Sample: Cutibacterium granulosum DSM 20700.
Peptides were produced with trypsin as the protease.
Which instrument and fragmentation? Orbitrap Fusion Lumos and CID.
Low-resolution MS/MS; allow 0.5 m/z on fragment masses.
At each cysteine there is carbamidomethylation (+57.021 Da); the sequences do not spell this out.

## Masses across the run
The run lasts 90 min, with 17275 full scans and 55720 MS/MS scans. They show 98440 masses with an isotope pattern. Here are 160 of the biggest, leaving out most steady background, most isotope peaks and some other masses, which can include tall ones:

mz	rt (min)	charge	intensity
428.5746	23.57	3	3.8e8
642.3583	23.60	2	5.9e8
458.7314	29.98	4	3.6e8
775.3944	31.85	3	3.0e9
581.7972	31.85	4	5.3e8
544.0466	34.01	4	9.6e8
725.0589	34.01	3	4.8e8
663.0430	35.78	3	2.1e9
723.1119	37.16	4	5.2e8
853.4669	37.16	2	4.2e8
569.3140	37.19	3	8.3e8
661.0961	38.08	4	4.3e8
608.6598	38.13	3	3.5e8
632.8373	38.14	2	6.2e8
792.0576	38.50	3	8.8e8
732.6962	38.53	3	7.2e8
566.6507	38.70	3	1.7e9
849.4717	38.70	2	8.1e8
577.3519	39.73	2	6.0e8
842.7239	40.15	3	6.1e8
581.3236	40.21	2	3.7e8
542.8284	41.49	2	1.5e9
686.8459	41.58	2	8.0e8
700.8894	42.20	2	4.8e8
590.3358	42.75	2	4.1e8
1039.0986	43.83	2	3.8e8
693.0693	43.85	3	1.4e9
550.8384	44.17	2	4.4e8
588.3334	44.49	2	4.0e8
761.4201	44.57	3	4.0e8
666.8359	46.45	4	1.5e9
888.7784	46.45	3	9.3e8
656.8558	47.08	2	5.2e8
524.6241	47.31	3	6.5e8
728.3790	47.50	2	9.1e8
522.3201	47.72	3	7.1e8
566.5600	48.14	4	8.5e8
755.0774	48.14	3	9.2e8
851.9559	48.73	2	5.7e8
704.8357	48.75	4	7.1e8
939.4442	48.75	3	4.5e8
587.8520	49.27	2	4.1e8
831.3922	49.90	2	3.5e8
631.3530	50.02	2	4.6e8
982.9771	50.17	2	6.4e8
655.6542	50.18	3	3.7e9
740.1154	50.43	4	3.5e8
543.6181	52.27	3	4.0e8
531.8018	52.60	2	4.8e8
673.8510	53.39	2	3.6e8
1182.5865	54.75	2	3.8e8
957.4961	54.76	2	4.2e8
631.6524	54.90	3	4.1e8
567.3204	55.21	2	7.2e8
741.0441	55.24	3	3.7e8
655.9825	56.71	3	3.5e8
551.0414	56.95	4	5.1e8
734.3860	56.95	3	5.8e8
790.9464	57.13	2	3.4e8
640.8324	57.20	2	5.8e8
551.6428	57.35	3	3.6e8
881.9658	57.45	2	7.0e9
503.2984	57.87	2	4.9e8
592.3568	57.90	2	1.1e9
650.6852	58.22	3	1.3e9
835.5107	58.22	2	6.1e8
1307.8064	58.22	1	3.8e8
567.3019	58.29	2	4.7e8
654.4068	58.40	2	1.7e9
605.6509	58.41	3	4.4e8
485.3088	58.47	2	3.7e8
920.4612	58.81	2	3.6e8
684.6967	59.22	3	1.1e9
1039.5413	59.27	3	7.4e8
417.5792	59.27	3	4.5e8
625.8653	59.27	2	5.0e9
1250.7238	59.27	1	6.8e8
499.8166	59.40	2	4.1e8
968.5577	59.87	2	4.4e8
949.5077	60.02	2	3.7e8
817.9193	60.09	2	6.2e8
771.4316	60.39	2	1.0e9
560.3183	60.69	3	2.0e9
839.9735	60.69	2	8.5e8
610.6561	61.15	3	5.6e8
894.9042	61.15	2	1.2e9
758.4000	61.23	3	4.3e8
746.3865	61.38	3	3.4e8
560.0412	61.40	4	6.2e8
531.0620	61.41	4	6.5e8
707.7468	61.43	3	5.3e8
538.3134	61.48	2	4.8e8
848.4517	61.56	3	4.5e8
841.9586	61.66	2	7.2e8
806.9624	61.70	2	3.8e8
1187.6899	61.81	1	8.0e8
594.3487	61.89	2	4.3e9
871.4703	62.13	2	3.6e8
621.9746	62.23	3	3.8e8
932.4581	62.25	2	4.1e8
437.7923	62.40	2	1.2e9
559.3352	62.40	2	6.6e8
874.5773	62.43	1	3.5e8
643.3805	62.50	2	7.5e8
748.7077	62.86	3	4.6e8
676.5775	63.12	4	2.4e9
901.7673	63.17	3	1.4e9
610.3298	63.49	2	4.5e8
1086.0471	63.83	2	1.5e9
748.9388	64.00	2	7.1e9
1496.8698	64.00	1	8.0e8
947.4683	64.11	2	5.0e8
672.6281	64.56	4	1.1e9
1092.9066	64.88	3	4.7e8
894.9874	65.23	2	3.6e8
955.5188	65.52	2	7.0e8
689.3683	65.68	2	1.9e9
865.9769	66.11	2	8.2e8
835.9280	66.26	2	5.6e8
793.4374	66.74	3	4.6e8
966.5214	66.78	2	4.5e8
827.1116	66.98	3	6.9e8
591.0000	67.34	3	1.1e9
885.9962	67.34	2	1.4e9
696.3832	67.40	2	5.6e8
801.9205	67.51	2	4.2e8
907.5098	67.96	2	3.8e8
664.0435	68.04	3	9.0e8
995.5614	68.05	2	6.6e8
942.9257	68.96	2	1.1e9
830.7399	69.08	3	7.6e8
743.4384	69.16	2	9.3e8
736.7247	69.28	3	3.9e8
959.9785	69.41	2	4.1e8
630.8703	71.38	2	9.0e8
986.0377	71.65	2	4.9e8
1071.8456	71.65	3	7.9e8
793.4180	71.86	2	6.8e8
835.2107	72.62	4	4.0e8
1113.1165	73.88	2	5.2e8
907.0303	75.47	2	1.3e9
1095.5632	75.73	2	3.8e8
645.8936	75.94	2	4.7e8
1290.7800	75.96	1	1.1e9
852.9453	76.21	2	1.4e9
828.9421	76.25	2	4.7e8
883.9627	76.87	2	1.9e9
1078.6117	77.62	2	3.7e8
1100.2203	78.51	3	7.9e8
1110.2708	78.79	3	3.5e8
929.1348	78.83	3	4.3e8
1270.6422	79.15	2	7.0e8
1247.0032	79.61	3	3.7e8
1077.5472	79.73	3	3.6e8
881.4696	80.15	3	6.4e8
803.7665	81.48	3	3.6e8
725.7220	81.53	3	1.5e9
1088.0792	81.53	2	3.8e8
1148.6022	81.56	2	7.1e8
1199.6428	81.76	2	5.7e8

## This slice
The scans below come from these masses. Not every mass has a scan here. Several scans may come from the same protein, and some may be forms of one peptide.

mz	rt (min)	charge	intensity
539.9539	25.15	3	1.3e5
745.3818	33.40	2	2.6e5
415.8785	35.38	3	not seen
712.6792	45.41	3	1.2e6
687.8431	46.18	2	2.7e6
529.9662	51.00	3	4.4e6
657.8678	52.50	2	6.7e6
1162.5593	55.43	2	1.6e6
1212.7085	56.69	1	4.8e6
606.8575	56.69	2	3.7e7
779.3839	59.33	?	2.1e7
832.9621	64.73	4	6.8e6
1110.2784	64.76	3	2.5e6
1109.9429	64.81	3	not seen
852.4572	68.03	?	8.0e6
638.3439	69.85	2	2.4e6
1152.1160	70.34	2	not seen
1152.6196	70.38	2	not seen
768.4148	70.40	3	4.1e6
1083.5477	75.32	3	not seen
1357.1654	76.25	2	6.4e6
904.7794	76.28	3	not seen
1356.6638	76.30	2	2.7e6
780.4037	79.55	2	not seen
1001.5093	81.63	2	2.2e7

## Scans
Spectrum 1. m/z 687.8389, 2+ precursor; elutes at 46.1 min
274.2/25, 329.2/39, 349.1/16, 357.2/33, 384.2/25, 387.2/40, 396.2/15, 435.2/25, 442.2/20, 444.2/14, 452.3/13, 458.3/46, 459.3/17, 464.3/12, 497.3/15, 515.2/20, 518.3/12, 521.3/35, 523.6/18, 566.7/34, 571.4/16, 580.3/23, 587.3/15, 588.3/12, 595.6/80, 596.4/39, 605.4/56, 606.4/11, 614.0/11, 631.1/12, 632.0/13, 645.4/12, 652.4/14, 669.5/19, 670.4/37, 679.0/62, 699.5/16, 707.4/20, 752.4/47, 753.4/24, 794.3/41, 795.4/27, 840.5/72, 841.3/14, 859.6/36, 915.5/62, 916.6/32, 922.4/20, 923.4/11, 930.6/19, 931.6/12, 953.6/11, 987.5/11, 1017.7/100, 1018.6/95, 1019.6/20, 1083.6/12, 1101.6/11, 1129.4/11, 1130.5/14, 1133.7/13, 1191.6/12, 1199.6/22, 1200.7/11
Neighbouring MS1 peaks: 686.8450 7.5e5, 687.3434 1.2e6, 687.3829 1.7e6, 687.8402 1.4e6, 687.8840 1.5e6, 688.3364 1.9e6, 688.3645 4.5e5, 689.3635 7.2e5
Assignment: LAGPLQSWGDSSR at M+1, 80%; or LAGPLQ(+0.98)SWGDSSR, 5%
Labelled peaks (best match): 349.1 y3 +SSR | 464.3 y4 +D | 521.3 y5 +G | 707.4 y6 +W | 794.3 y7 +S | 922.4 y8 +Q | 518.3 y9 2+ +L | 566.7 y10 2+ +P | 595.6 y11 2+ +G | 452.3 b5 | 580.3 b6 +Q | 1199.6 b12 | 923.4 y8 isotope | 1200.7 b12 isotope

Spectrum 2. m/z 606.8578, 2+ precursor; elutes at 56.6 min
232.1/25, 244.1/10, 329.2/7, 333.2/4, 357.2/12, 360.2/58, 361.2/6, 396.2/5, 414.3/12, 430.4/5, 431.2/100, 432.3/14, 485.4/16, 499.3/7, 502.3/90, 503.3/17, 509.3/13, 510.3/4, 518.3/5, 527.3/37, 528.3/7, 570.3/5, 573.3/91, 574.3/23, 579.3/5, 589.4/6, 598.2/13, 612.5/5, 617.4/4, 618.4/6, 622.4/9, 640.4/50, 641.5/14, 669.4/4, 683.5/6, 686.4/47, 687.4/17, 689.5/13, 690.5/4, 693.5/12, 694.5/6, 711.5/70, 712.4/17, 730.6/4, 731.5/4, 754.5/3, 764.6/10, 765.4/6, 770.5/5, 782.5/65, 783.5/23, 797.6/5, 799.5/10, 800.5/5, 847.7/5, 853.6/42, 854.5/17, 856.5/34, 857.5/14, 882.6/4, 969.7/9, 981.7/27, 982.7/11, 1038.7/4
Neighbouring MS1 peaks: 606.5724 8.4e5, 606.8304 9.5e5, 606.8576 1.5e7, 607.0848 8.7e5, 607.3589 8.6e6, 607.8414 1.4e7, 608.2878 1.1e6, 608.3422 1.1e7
Assignment: SGVIGLLAAAQGR, 99%
Labelled peaks: 232.1 y2 +GR | 360.2 y3 +Q | 431.2 y4 +A | 502.3 y5 +A | 573.3 y6 +A | 686.4 y7 +L | 799.5 y8 +L | 856.5 y9 +G | 969.7 y10 +I | 485.4 y10 2+ | 244.1 b3 +SGV | 357.2 b4 +I | 414.3 b5 +G | 527.3 b6 +L | 640.4 b7 +L | 711.5 b8 +A | 782.5 b9 +A | 853.6 b10 +A | 981.7 b11 +Q | 1038.7 b12 +G | 669.4 y7-NH3 | 396.2 b5-H2O | 509.3 b6-H2O | 622.4 b7-H2O | 693.5 b8-H2O | 764.6 b9-H2O | 329.2 a4 | 612.5 a7 | 683.5 a8 | 361.2 y3 isotope | 432.3 y4 isotope | 503.3 y5 isotope | 510.3 b6-H2O isotope | 528.3 b6 isotope | 574.3 y6 isotope | 641.5 b7 isotope | 687.4 y7 isotope | 712.4 b8 isotope | 765.4 b9-H2O isotope | 783.5 b9 isotope | 800.5 y8 isotope | 854.5 b10 isotope | 857.5 y9 isotope | 982.7 b11 isotope

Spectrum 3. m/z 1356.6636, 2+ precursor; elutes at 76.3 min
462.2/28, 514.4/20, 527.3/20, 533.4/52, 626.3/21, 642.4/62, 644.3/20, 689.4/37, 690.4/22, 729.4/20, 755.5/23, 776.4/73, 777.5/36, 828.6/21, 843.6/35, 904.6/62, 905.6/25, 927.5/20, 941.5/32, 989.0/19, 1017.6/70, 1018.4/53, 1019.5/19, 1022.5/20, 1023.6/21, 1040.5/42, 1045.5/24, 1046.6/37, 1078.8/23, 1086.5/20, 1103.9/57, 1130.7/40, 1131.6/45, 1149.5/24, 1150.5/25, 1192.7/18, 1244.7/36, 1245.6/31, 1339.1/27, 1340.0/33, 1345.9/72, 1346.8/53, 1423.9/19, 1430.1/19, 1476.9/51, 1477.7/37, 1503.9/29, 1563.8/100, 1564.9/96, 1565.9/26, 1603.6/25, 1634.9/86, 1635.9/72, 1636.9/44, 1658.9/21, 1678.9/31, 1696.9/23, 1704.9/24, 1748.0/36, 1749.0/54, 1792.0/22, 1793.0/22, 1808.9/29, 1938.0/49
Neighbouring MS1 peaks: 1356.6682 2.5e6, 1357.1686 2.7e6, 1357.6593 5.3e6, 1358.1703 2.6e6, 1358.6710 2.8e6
Assignment: MFTQPMTQIASMTNLLQSGVASAER, 99%
Labelled peaks: 462.2 y4 | 533.4 y5 +A | 689.4 y7 +GV | 776.4 y8 +S | 904.6 y9 +Q | 1017.6 y10 +L | 1130.7 y11 +L | 1244.7 y12 +N | 1345.9 y13 +T | 1476.9 y14 +M | 1563.8 y15 +S | 1634.9 y16 +A | 1748.0 y17 +I | 989.0 y19 2+ +TQ | 1078.8 b9 | 1149.5 b10 +A | 1808.9 b16 | 1131.6 b10-H2O | 1792.0 b16-NH3 | 777.5 y8 isotope | 905.6 y9 isotope | 1245.6 y12 isotope | 1346.8 y13 isotope | 1477.7 y14 isotope | 1564.9 y15 isotope | 1635.9 y16 isotope | 1793.0 b16-NH3 isotope

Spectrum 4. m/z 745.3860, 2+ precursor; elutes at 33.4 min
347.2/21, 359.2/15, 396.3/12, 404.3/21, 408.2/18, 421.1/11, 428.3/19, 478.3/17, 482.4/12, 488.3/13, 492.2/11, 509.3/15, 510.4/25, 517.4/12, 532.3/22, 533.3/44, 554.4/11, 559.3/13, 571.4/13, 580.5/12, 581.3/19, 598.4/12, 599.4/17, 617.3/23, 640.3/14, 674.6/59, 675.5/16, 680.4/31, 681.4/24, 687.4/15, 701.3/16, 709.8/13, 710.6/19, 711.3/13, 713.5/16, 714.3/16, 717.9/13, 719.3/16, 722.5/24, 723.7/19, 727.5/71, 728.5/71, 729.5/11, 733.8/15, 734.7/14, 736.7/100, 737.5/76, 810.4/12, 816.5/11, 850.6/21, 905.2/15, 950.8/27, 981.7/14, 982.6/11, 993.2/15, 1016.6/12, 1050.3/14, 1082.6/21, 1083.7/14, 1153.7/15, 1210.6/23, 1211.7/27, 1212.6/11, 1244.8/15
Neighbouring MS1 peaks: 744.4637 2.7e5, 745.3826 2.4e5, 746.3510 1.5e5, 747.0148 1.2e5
Assignment: STALTAEEQAEIAR, 45%
Labelled peaks: 359.2 y3 +IAR | 488.3 y4 +E | 559.3 y5 +A | 687.4 y6 +Q | 816.5 y7 +E | 1016.6 y9 +AE | 674.6 b7 | 1244.8 b12 | 517.4 a6 | 736.7 parent-H2O 2+ | 675.5 b7 isotope

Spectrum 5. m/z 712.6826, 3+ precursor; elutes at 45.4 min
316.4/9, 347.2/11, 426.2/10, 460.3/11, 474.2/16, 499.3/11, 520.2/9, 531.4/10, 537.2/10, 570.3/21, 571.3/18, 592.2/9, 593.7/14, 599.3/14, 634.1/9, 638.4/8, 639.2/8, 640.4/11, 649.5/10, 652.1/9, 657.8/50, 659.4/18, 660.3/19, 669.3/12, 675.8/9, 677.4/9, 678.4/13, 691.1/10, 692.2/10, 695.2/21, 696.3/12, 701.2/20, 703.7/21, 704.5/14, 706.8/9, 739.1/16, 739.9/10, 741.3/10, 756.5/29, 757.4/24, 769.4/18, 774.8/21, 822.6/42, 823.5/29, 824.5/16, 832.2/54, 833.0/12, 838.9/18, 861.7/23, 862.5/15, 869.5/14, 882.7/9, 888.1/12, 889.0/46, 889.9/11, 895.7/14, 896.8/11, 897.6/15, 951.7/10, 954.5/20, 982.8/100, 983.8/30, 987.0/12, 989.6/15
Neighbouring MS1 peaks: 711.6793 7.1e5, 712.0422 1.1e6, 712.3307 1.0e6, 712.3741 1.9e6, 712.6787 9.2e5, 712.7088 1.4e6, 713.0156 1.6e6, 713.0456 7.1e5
Assignment: ATGMLNAEVEESYTGHSLVK, 90%
Labelled peaks: 640.4 y6 | 741.3 y7 +T | 774.8 y14 2+ | 832.2 y15 2+ +N | 982.8 y18 2+ +GML | 474.2 b5 | 659.4 b7 +NA | 570.3 b6-H2O

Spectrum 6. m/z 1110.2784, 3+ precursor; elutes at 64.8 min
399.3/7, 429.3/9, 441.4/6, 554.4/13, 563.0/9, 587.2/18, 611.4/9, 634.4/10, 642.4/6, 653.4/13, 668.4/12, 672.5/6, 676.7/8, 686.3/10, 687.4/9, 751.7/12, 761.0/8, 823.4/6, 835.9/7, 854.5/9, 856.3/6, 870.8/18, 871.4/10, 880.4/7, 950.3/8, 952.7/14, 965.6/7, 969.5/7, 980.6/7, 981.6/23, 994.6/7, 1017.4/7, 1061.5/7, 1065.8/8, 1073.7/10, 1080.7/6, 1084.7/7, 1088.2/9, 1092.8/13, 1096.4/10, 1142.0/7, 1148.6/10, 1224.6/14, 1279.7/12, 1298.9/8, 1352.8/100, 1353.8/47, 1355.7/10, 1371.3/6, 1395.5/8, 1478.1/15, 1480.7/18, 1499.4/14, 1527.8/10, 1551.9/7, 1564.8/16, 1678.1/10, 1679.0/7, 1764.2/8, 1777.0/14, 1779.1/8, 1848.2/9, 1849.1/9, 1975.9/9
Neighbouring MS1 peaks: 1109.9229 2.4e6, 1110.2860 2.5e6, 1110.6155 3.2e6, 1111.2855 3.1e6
Assignment: FSYSPDKPLITDLSLVAKPGQTVAIVGPTGAGK at M+1, 90%
Labelled peaks: 587.2 y7 | 686.3 y8 +V | 969.5 y11 +VAI | 1352.8 y15 | 1480.7 y16 +K | 1551.9 y17 +A | 1764.2 y19 +LV | 1148.6 b10 | 1564.8 b14 | 1678.1 b15 +L | 1777.0 b16 +V | 1848.2 b17 +A | 1975.9 b18 +K | 1065.8 b20 2+ +PG | 1371.3 b26 2+ | 1061.5 b32 3+ | 668.4 y8-H2O | 1017.4 b9-H2O | 1353.8 y15 isotope | 1679.0 b15 isotope | 1849.1 b17 isotope

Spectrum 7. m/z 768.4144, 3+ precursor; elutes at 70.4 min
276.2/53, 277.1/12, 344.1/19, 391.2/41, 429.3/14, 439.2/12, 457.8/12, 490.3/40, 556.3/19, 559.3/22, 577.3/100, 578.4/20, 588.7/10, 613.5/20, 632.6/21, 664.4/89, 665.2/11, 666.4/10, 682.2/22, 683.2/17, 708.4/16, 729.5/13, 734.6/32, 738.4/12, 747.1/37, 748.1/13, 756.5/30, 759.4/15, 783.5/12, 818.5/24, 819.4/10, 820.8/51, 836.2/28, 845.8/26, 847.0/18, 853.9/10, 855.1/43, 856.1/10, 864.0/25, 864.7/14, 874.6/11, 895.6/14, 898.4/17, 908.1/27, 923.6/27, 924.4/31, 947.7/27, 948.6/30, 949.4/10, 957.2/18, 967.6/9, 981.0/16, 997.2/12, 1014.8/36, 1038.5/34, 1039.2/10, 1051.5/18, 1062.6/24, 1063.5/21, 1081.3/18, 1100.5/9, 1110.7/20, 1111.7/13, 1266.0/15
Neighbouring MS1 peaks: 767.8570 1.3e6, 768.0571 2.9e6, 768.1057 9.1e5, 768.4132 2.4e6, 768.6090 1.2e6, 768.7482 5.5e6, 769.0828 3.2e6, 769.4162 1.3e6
Assignment: AFLARPDLLILDEATSSVDTR, 90%
Labelled peaks: 276.2 y2 +TR | 391.2 y3 +D | 490.3 y4 +V | 577.3 y5 +S | 664.4 y6 +S | 1110.7 b10 | 734.6 b13 2+ +LDE | 820.8 b15 2+ +AT | 957.2 b18 2+ +SSV | 1014.8 b19 2+ +D | 818.5 y8-H2O | 855.1 b16-H2O 2+ | 559.3 b5 or y5-H2O | 864.0 b16 2+ or y16-H2O 2+ | 578.4 y5 isotope | 665.2 y6 isotope | 1111.7 b10 isotope

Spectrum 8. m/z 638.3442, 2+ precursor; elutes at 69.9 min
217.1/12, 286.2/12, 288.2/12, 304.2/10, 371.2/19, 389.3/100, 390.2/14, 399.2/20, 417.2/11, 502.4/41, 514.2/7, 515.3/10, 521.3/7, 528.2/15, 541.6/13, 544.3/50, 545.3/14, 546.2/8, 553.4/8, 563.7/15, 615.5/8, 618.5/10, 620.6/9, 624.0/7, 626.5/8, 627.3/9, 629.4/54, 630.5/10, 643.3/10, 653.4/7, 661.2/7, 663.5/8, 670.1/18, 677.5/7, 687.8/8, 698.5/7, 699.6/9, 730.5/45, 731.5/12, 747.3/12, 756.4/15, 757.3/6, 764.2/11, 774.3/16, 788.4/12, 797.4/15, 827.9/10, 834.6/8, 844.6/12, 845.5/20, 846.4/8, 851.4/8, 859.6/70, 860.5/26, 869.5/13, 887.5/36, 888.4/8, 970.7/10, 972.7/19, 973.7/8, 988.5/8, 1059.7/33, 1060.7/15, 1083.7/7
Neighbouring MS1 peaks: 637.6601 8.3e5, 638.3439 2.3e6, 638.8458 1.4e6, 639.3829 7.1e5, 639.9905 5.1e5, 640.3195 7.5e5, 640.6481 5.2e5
Assignment: TDSIEDLLTLR, 99%
Labelled peaks: 288.2 y2 +LR | 389.3 y3 +T | 502.4 y4 +L | 615.5 y5 +L | 730.5 y6 +D | 859.6 y7 +E | 972.7 y8 +I | 1059.7 y9 +S | 217.1 b2 +TD | 304.2 b3 +S | 417.2 b4 +I | 661.2 b6 +ED | 774.3 b7 +L | 887.5 b8 +L | 988.5 b9 +T | 521.3 y9-H2O 2+ | 286.2 b3-H2O | 399.2 b4-H2O | 528.2 b5-H2O | 643.3 b6-H2O | 756.4 b7-H2O | 869.5 b8-H2O | 1083.7 b10-H2O | 629.4 parent-H2O 2+ | 390.2 y3 isotope | 731.5 y6 isotope | 757.3 b7-H2O isotope | 860.5 y7 isotope | 888.4 b8 isotope | 973.7 y8 isotope | 1060.7 y9 isotope

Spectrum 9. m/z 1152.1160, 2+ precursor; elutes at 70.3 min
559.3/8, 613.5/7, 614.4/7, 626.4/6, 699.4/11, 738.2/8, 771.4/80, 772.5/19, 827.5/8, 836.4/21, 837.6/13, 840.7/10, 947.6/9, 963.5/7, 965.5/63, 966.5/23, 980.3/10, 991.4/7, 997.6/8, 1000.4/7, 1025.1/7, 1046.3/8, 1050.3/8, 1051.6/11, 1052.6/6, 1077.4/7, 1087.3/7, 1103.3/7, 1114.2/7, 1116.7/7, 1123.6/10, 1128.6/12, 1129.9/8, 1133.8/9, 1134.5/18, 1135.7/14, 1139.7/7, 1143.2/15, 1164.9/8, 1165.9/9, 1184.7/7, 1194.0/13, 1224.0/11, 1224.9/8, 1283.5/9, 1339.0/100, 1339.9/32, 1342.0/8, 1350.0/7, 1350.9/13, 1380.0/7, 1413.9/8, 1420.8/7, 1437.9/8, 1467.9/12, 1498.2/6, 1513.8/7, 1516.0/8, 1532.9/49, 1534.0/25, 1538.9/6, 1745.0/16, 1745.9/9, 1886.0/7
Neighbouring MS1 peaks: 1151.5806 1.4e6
Assignment: AFLARPDLLILDEATSSVDTR, 90%
Labelled peaks: 836.4 y8 | 965.5 y9 +E | 1532.9 y14 | 1745.0 y16 +PD | 1116.7 y20 2+ | 559.3 b5 | 771.4 b7 +PD | 997.6 b9 +LL | 1224.0 b11 +IL | 1339.0 b12 +D | 1467.9 b13 +E | 1538.9 b14 +A | 947.6 y9-H2O | 1516.0 y14-NH3 | 1143.2 parent-H2O 2+ | 772.5 b7 isotope | 966.5 y9 isotope | 1224.9 b11 isotope | 1339.9 b12 isotope | 1534.0 y14 isotope | 1745.9 y16 isotope

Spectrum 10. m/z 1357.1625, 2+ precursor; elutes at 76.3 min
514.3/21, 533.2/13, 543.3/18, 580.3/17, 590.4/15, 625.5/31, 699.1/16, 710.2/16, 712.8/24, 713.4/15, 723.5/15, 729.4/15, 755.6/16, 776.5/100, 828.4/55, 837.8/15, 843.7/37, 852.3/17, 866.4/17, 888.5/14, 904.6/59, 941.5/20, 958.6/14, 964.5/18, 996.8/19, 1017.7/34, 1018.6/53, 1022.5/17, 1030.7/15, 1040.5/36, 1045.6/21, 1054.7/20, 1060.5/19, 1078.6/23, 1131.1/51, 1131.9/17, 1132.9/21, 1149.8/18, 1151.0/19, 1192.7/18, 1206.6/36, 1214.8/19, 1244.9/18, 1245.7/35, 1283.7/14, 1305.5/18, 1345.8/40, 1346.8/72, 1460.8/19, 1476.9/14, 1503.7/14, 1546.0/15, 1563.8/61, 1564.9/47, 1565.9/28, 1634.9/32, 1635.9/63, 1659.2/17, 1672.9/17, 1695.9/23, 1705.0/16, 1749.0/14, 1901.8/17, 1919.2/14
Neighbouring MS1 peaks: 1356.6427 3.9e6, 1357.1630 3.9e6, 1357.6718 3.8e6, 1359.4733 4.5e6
Assignment: MFTQPMTQIASMTNLLQSGVASAER at M+1, 95%
Labelled peaks: 776.5 y8 | 904.6 y9 +Q | 1017.7 y10 +L | 1345.8 y13 +TNL | 1476.9 y14 +M | 1563.8 y15 +S | 1634.9 y16 +A | 1054.7 y20 2+ | 1078.6 b9 | 1149.8 b10 +A | 1695.9 b15 | 1045.6 y20-H2O 2+ | 1060.5 b9-H2O | 1564.9 y15 isotope

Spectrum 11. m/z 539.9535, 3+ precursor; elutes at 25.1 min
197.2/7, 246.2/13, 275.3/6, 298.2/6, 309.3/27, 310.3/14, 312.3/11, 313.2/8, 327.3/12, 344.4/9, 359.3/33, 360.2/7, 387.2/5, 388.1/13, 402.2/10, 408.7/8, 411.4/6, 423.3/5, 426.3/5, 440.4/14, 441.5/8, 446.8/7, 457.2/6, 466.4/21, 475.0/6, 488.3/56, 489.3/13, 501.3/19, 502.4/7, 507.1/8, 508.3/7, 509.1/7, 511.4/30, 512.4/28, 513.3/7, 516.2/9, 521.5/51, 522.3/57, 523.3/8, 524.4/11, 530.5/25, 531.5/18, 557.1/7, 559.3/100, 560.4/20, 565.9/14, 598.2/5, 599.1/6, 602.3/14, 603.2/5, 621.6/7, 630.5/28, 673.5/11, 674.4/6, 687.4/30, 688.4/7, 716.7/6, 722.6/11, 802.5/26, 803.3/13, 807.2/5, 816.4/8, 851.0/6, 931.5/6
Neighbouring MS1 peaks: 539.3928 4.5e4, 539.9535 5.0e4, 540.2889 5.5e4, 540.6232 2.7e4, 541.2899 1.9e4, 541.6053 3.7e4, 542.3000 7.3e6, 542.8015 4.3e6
Assignment: KSTALTAEEQAEIAR, 99%
Labelled peaks: 246.2 y2 +AR | 359.3 y3 +I | 488.3 y4 +E | 559.3 y5 +A | 687.4 y6 +Q | 344.4 y6 2+ | 816.4 y7 +E | 408.7 y7 2+ | 388.1 b4 | 501.3 b5 +L | 602.3 b6 +T | 673.5 b7 +A | 802.5 b8 +E | 402.2 b8 2+ | 931.5 b9 +E | 466.4 b9 2+ | 530.5 b10 2+ +Q | 565.9 b11 2+ +A | 630.5 b12 2+ +E | 722.6 b14 2+ +IA | 457.2 b9-H2O 2+ | 521.5 b10-H2O 2+ | 489.3 y4 isotope | 502.4 b5 isotope | 560.4 y5 isotope | 603.2 b6 isotope | 674.4 b7 isotope | 688.4 y6 isotope

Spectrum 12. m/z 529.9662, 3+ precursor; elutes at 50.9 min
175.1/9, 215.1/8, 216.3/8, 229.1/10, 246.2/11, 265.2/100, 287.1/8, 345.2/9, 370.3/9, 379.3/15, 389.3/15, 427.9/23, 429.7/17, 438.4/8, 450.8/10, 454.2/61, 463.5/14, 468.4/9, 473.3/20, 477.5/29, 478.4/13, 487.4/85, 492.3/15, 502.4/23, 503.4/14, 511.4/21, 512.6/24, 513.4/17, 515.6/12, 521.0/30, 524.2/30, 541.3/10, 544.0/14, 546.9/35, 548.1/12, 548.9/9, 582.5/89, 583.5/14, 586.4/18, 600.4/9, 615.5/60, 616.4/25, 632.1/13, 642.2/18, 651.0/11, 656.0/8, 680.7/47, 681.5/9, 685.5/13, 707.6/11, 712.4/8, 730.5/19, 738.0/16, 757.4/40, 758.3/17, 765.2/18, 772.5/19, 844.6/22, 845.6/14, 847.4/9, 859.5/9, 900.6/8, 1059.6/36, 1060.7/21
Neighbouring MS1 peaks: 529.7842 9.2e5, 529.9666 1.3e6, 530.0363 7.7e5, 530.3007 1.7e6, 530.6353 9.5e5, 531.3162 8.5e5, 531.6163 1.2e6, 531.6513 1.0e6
Against scan 8, the neutral mass is about 312.20 Da heavier. Shared peaks include scan 8's y3, y4, y5, y6, y7 and y9.
Assignment: RRTDSIEDLLTLR, 99%
Labelled peaks: 175.1 y1 +R | 389.3 y3 +TL | 502.4 y4 +L | 615.5 y5 +L | 730.5 y6 +D | 859.5 y7 +E | 1059.6 y9 +SI | 265.2 b4 2+ | 429.7 b7 2+ +SIE | 287.1 b7 3+ | 544.0 b9 2+ +DL | 600.4 b10 2+ +L | 651.0 b11 2+ +T | 707.6 b12 2+ or y12-H2O 2+ | 524.2 parent-H2O 3+ | 1060.7 y9 isotope

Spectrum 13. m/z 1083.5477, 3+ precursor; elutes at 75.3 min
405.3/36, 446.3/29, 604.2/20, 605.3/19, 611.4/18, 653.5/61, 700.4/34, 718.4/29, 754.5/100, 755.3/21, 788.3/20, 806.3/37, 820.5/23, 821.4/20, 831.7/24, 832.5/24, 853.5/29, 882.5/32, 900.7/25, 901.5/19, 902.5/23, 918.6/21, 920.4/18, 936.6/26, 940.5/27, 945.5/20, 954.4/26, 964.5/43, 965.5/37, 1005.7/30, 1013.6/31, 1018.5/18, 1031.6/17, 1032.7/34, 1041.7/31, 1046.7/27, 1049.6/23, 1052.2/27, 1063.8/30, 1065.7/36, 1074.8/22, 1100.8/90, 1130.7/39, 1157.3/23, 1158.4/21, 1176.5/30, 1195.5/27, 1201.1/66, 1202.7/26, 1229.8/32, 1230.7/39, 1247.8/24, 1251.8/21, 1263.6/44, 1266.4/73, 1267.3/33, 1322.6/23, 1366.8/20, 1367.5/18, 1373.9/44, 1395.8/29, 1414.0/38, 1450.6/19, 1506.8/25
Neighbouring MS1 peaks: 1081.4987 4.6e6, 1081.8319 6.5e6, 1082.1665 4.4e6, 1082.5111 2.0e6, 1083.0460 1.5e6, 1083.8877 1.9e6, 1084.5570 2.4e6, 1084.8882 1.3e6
Assignment: no reliable match

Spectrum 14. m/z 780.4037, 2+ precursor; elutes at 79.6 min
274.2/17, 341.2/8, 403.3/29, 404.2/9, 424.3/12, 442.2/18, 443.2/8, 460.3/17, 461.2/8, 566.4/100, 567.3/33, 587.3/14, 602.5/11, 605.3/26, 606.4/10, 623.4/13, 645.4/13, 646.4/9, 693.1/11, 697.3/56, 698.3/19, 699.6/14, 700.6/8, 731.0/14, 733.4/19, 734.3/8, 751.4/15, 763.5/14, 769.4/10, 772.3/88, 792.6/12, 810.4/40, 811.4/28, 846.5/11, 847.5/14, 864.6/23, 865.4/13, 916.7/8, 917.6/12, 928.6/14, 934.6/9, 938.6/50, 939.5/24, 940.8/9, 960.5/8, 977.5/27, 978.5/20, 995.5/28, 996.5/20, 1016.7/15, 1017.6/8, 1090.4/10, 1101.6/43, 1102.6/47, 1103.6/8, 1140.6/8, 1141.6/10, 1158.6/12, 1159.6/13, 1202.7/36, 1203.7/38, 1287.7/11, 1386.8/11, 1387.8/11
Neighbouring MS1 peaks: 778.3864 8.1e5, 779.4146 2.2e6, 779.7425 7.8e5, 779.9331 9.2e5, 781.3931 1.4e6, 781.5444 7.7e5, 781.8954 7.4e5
Assignment: RSCPTEGQVSLGIR, 50%
Labelled peaks: 772.3 y7 | 602.5 b5 | 1102.6 b10 | 1103.6 b10 isotope

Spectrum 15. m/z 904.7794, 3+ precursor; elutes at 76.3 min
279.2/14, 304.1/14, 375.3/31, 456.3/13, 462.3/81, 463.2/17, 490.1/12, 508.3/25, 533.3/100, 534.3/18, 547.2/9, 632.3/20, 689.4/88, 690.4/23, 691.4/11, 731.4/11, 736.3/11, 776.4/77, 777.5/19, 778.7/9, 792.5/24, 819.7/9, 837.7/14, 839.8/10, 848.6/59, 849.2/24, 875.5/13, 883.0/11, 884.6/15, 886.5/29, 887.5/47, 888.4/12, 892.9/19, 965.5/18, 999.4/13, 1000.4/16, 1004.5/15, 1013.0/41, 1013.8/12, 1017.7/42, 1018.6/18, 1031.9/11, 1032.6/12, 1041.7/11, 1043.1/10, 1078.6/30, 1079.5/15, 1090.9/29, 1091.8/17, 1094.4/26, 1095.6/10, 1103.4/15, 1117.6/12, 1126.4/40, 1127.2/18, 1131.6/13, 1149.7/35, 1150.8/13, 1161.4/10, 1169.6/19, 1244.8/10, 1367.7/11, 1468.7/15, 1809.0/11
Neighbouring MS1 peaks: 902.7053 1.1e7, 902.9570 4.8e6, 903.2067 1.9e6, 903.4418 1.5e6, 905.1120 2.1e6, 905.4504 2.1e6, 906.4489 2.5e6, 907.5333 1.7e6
The same neutral mass as scan 3, at another charge and at about the same time. Shared peaks include scan 3's b10, b16, y4, y5, y7, y8, y10 and y12.
Assignment: MFTQPMTQIASMTNLLQSGVASAER, 99%
Labelled peaks: 304.1 y2 +ER | 375.3 y3 +A | 462.3 y4 +S | 533.3 y5 +A | 632.3 y6 +V | 689.4 y7 +G | 776.4 y8 +S | 1017.7 y10 +LQ | 1244.8 y12 +NL | 1103.4 y21 2+ | 279.2 b2 +MF | 508.3 b4 +TQ | 736.3 b6 +PM | 965.5 b8 +TQ | 1078.6 b9 +I | 1149.7 b10 +A | 1367.7 b12 +SM | 1468.7 b13 +T | 848.6 b15 2+ +NL | 1809.0 b16 +L | 1090.9 b20 2+ | 1126.4 b21 2+ +A | 1169.6 b22 2+ +S | 886.5 y9-H2O | 887.5 y9-NH3 | 1131.6 b10-H2O | 463.2 y4 isotope | 534.3 y5 isotope | 690.4 y7 isotope | 777.5 y8 isotope | 888.4 y9-NH3 isotope | 1018.6 y10 isotope | 1079.5 b9 isotope | 1150.8 b10 isotope

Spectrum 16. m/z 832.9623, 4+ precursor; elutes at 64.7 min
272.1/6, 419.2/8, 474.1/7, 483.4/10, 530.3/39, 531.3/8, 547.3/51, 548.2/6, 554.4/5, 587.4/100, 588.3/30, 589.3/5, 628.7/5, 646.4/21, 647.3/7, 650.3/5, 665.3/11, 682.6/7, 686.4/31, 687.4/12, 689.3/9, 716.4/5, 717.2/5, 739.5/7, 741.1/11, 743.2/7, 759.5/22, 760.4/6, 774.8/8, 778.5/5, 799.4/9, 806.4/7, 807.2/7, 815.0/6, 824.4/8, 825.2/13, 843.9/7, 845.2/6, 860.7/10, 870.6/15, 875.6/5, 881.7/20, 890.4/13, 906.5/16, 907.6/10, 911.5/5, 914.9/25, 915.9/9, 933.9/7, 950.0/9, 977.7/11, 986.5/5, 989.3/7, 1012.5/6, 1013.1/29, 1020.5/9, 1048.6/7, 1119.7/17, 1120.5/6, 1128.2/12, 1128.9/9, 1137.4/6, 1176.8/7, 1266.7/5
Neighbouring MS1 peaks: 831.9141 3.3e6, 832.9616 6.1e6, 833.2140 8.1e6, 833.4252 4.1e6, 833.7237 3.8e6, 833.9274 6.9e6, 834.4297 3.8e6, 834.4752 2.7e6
Assignment: FSYSPDKPLITDLSLVAKPGQTVAIVGPTGAGK at M+1, 90%
Labelled peaks: 530.3 y6 | 587.4 y7 +G | 686.4 y8 +V | 799.4 y9 +I | 870.6 y10 +A | 741.1 y16 2+ | 977.7 y30 3+ | 739.5 b13 2+ | 881.7 b25 3+ | 914.9 b26 3+ +V | 531.3 y6 isotope | 588.3 y7 isotope | 687.4 y8 isotope

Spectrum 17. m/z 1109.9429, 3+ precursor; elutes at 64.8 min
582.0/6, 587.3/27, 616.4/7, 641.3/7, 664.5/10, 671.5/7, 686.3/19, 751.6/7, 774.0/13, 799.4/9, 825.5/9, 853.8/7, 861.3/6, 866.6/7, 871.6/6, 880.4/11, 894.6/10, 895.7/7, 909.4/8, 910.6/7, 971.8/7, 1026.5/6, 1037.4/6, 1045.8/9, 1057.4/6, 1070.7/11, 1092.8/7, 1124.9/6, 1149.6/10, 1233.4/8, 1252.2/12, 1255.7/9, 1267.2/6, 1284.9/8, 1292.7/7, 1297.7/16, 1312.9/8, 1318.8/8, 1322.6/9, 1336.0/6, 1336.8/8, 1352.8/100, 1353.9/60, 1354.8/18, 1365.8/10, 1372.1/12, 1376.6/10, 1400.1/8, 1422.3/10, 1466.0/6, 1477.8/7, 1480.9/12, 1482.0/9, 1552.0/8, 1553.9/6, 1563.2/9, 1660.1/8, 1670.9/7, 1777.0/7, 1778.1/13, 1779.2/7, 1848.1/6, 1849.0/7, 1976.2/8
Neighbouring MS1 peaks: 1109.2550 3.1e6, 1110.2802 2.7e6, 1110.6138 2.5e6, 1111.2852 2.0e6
Assignment: FSYSPDKPLITDLSLVAKPGQTVAIVGPTGAGK, 90%
Labelled peaks: 587.3 y7 | 686.3 y8 +V | 799.4 y9 +I | 1070.7 y12 +TVA | 1255.7 y14 +GQ | 1352.8 y15 +P | 1480.9 y16 +K | 1552.0 y17 +A | 1252.2 y26 2+ | 1422.3 y29 2+ +PDK | 1466.0 y30 2+ +S | 825.5 b7 | 1477.8 b13 | 1777.0 b16 +SLV | 1848.1 b17 +A | 1976.2 b18 +K | 1037.4 b19 2+ +P | 1400.1 b27 2+ | 1563.2 b31 2+ | 1312.9 b25-H2O 2+ | 1553.9 b31-H2O 2+ | 894.6 a8 | 1336.8 a12 | 880.4 b16-H2O 2+ or b16-NH3 2+ | 1353.9 y15 isotope | 1482.0 y16 isotope | 1849.0 b17 isotope

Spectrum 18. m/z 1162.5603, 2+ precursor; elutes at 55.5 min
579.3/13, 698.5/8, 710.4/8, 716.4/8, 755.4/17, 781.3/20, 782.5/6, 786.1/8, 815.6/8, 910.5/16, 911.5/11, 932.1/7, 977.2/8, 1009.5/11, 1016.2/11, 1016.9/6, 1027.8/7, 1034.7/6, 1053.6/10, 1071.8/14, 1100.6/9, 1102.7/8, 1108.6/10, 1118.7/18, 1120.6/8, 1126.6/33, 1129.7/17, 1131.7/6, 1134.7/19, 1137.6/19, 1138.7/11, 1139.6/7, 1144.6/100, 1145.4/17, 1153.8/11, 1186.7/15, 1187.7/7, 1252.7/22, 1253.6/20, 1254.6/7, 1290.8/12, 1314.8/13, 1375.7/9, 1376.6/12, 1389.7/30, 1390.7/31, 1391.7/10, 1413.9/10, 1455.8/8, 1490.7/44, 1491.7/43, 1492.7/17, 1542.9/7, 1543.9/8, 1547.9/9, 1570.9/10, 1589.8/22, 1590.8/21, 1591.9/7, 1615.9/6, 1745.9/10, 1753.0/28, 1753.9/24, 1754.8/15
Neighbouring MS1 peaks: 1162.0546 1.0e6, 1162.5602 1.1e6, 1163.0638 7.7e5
Assignment: no peptide assigned

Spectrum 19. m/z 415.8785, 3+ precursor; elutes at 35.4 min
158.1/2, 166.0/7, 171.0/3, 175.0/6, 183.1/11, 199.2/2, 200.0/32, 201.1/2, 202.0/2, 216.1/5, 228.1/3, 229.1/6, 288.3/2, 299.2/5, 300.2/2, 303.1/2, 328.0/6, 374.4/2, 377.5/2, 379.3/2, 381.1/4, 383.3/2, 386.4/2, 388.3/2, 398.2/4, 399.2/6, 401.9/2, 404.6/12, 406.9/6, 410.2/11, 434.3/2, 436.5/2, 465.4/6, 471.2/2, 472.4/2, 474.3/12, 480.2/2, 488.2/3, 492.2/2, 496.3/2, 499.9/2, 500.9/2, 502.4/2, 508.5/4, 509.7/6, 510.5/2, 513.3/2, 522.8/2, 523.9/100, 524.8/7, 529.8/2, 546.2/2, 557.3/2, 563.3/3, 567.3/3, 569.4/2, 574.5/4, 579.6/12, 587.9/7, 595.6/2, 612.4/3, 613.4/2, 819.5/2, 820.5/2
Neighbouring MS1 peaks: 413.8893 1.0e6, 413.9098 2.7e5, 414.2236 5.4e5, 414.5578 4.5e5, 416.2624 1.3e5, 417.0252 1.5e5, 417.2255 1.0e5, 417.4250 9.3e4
Assignment: AQVQFAHMWK, 99%
Labelled peaks: 819.5 y6 | 474.3 y7 2+ +Q | 523.9 y8 2+ +V | 587.9 y9 2+ +Q | 200.0 b2 +AQ | 299.2 b3 +V | 579.6 y9-NH3 2+ | 183.1 b2-NH3

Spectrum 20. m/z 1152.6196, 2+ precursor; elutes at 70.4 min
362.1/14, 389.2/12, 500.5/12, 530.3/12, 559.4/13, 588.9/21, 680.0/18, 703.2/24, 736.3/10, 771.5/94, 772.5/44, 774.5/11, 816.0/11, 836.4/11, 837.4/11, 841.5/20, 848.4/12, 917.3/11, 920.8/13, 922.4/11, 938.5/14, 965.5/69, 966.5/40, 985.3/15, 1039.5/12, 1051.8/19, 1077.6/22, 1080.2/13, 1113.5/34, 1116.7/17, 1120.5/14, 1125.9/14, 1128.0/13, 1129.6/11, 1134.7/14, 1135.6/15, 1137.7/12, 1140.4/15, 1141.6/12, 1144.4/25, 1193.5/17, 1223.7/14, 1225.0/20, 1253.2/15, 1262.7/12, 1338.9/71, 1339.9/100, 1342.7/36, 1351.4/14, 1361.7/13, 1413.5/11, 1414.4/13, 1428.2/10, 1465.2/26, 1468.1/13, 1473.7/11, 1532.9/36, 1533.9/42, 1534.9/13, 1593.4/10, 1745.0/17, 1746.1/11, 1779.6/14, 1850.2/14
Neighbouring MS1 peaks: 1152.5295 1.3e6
Assignment: AFLARPDLLILDEATSSVDTR at M+1, 90%
Labelled peaks: 836.4 y8 | 965.5 y9 +E | 1193.5 y11 +LD | 1532.9 y14 +LLI | 1745.0 y16 +PD | 1116.7 y20 2+ | 559.4 b5 | 771.5 b7 +PD | 1223.7 b11 | 1338.9 b12 +D | 772.5 b7 isotope | 966.5 y9 isotope | 1533.9 y14 isotope | 1746.1 y16 isotope

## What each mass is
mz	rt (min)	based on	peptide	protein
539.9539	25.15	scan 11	KSTALTAEEQAEIAR	Fatty acid ABC transporter ATP-binding/permease protein (A0A9X5R0K6)
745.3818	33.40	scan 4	STALTAEEQAEIAR (only a guess)	Fatty acid ABC transporter ATP-binding/permease protein (A0A9X5R0K6), if the peptide is right
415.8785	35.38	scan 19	AQVQFAHMWK	Fatty acid ABC transporter ATP-binding/permease protein (A0A9X5R0K6)
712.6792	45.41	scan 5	ATGMLNAEVEESYTGHSLVK	Fatty acid ABC transporter ATP-binding/permease protein (A0A9X5R0K6)
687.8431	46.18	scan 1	LAGPLQSWGDSSR at M+1 (uncertain)	CRISPR-associated protein Cas5 (A0A9X5LQK1)
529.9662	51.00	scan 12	RRTDSIEDLLTLR	CRISPR-associated protein Cas5 (A0A9X5LQK1)
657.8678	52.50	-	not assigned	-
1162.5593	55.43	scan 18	not assigned	-
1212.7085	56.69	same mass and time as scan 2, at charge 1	SGVIGLLAAAQGR	CRISPR-associated protein Cas5 (A0A9X5LQK1)
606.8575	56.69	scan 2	SGVIGLLAAAQGR	CRISPR-associated protein Cas5 (A0A9X5LQK1)
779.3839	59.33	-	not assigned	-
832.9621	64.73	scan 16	FSYSPDKPLITDLSLVAKPGQTVAIVGPTGAGK at M+1	Fatty acid ABC transporter ATP-binding/permease protein (A0A9X5R0K6)
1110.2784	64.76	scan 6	FSYSPDKPLITDLSLVAKPGQTVAIVGPTGAGK at M+1	Fatty acid ABC transporter ATP-binding/permease protein (A0A9X5R0K6)
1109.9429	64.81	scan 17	FSYSPDKPLITDLSLVAKPGQTVAIVGPTGAGK	Fatty acid ABC transporter ATP-binding/permease protein (A0A9X5R0K6)
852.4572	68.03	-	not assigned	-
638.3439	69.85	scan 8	TDSIEDLLTLR	CRISPR-associated protein Cas5 (A0A9X5LQK1)
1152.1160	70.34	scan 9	AFLARPDLLILDEATSSVDTR	Fatty acid ABC transporter ATP-binding/permease protein (A0A9X5R0K6)
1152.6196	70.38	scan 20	AFLARPDLLILDEATSSVDTR at M+1	Fatty acid ABC transporter ATP-binding/permease protein (A0A9X5R0K6)
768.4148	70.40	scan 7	AFLARPDLLILDEATSSVDTR	Fatty acid ABC transporter ATP-binding/permease protein (A0A9X5R0K6)
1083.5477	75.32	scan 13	not assigned	-
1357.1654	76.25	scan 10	MFTQPMTQIASMTNLLQSGVASAER at M+1	Fatty acid ABC transporter ATP-binding/permease protein (A0A9X5R0K6)
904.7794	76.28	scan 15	MFTQPMTQIASMTNLLQSGVASAER	Fatty acid ABC transporter ATP-binding/permease protein (A0A9X5R0K6)
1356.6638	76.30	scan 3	MFTQPMTQIASMTNLLQSGVASAER	Fatty acid ABC transporter ATP-binding/permease protein (A0A9X5R0K6)
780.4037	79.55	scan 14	RSCPTEGQVSLGIR (only a guess)	CRISPR-associated protein Cas5 (A0A9X5LQK1), if the peptide is right
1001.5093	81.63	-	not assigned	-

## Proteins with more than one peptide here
- Scans 1, 2, 8 and 12: 4 peptides of CRISPR-associated protein Cas5 (L860_05620, A0A9X5LQK1). These scans cover residues 8-20 and 33-58 of its 235 residues. Scan 14 may belong here too.
- Scans 3, 5, 6, 7, 9, 10, 11, 15, 16, 17, 19 and 20: 6 peptides of Fatty acid ABC transporter ATP-binding/permease protein (L860_09395, A0A9X5R0K6). These scans cover residues 14-28, 283-312, 387-411, 443-475 and 586-606 of its 680 residues. Scan 4 may belong here too.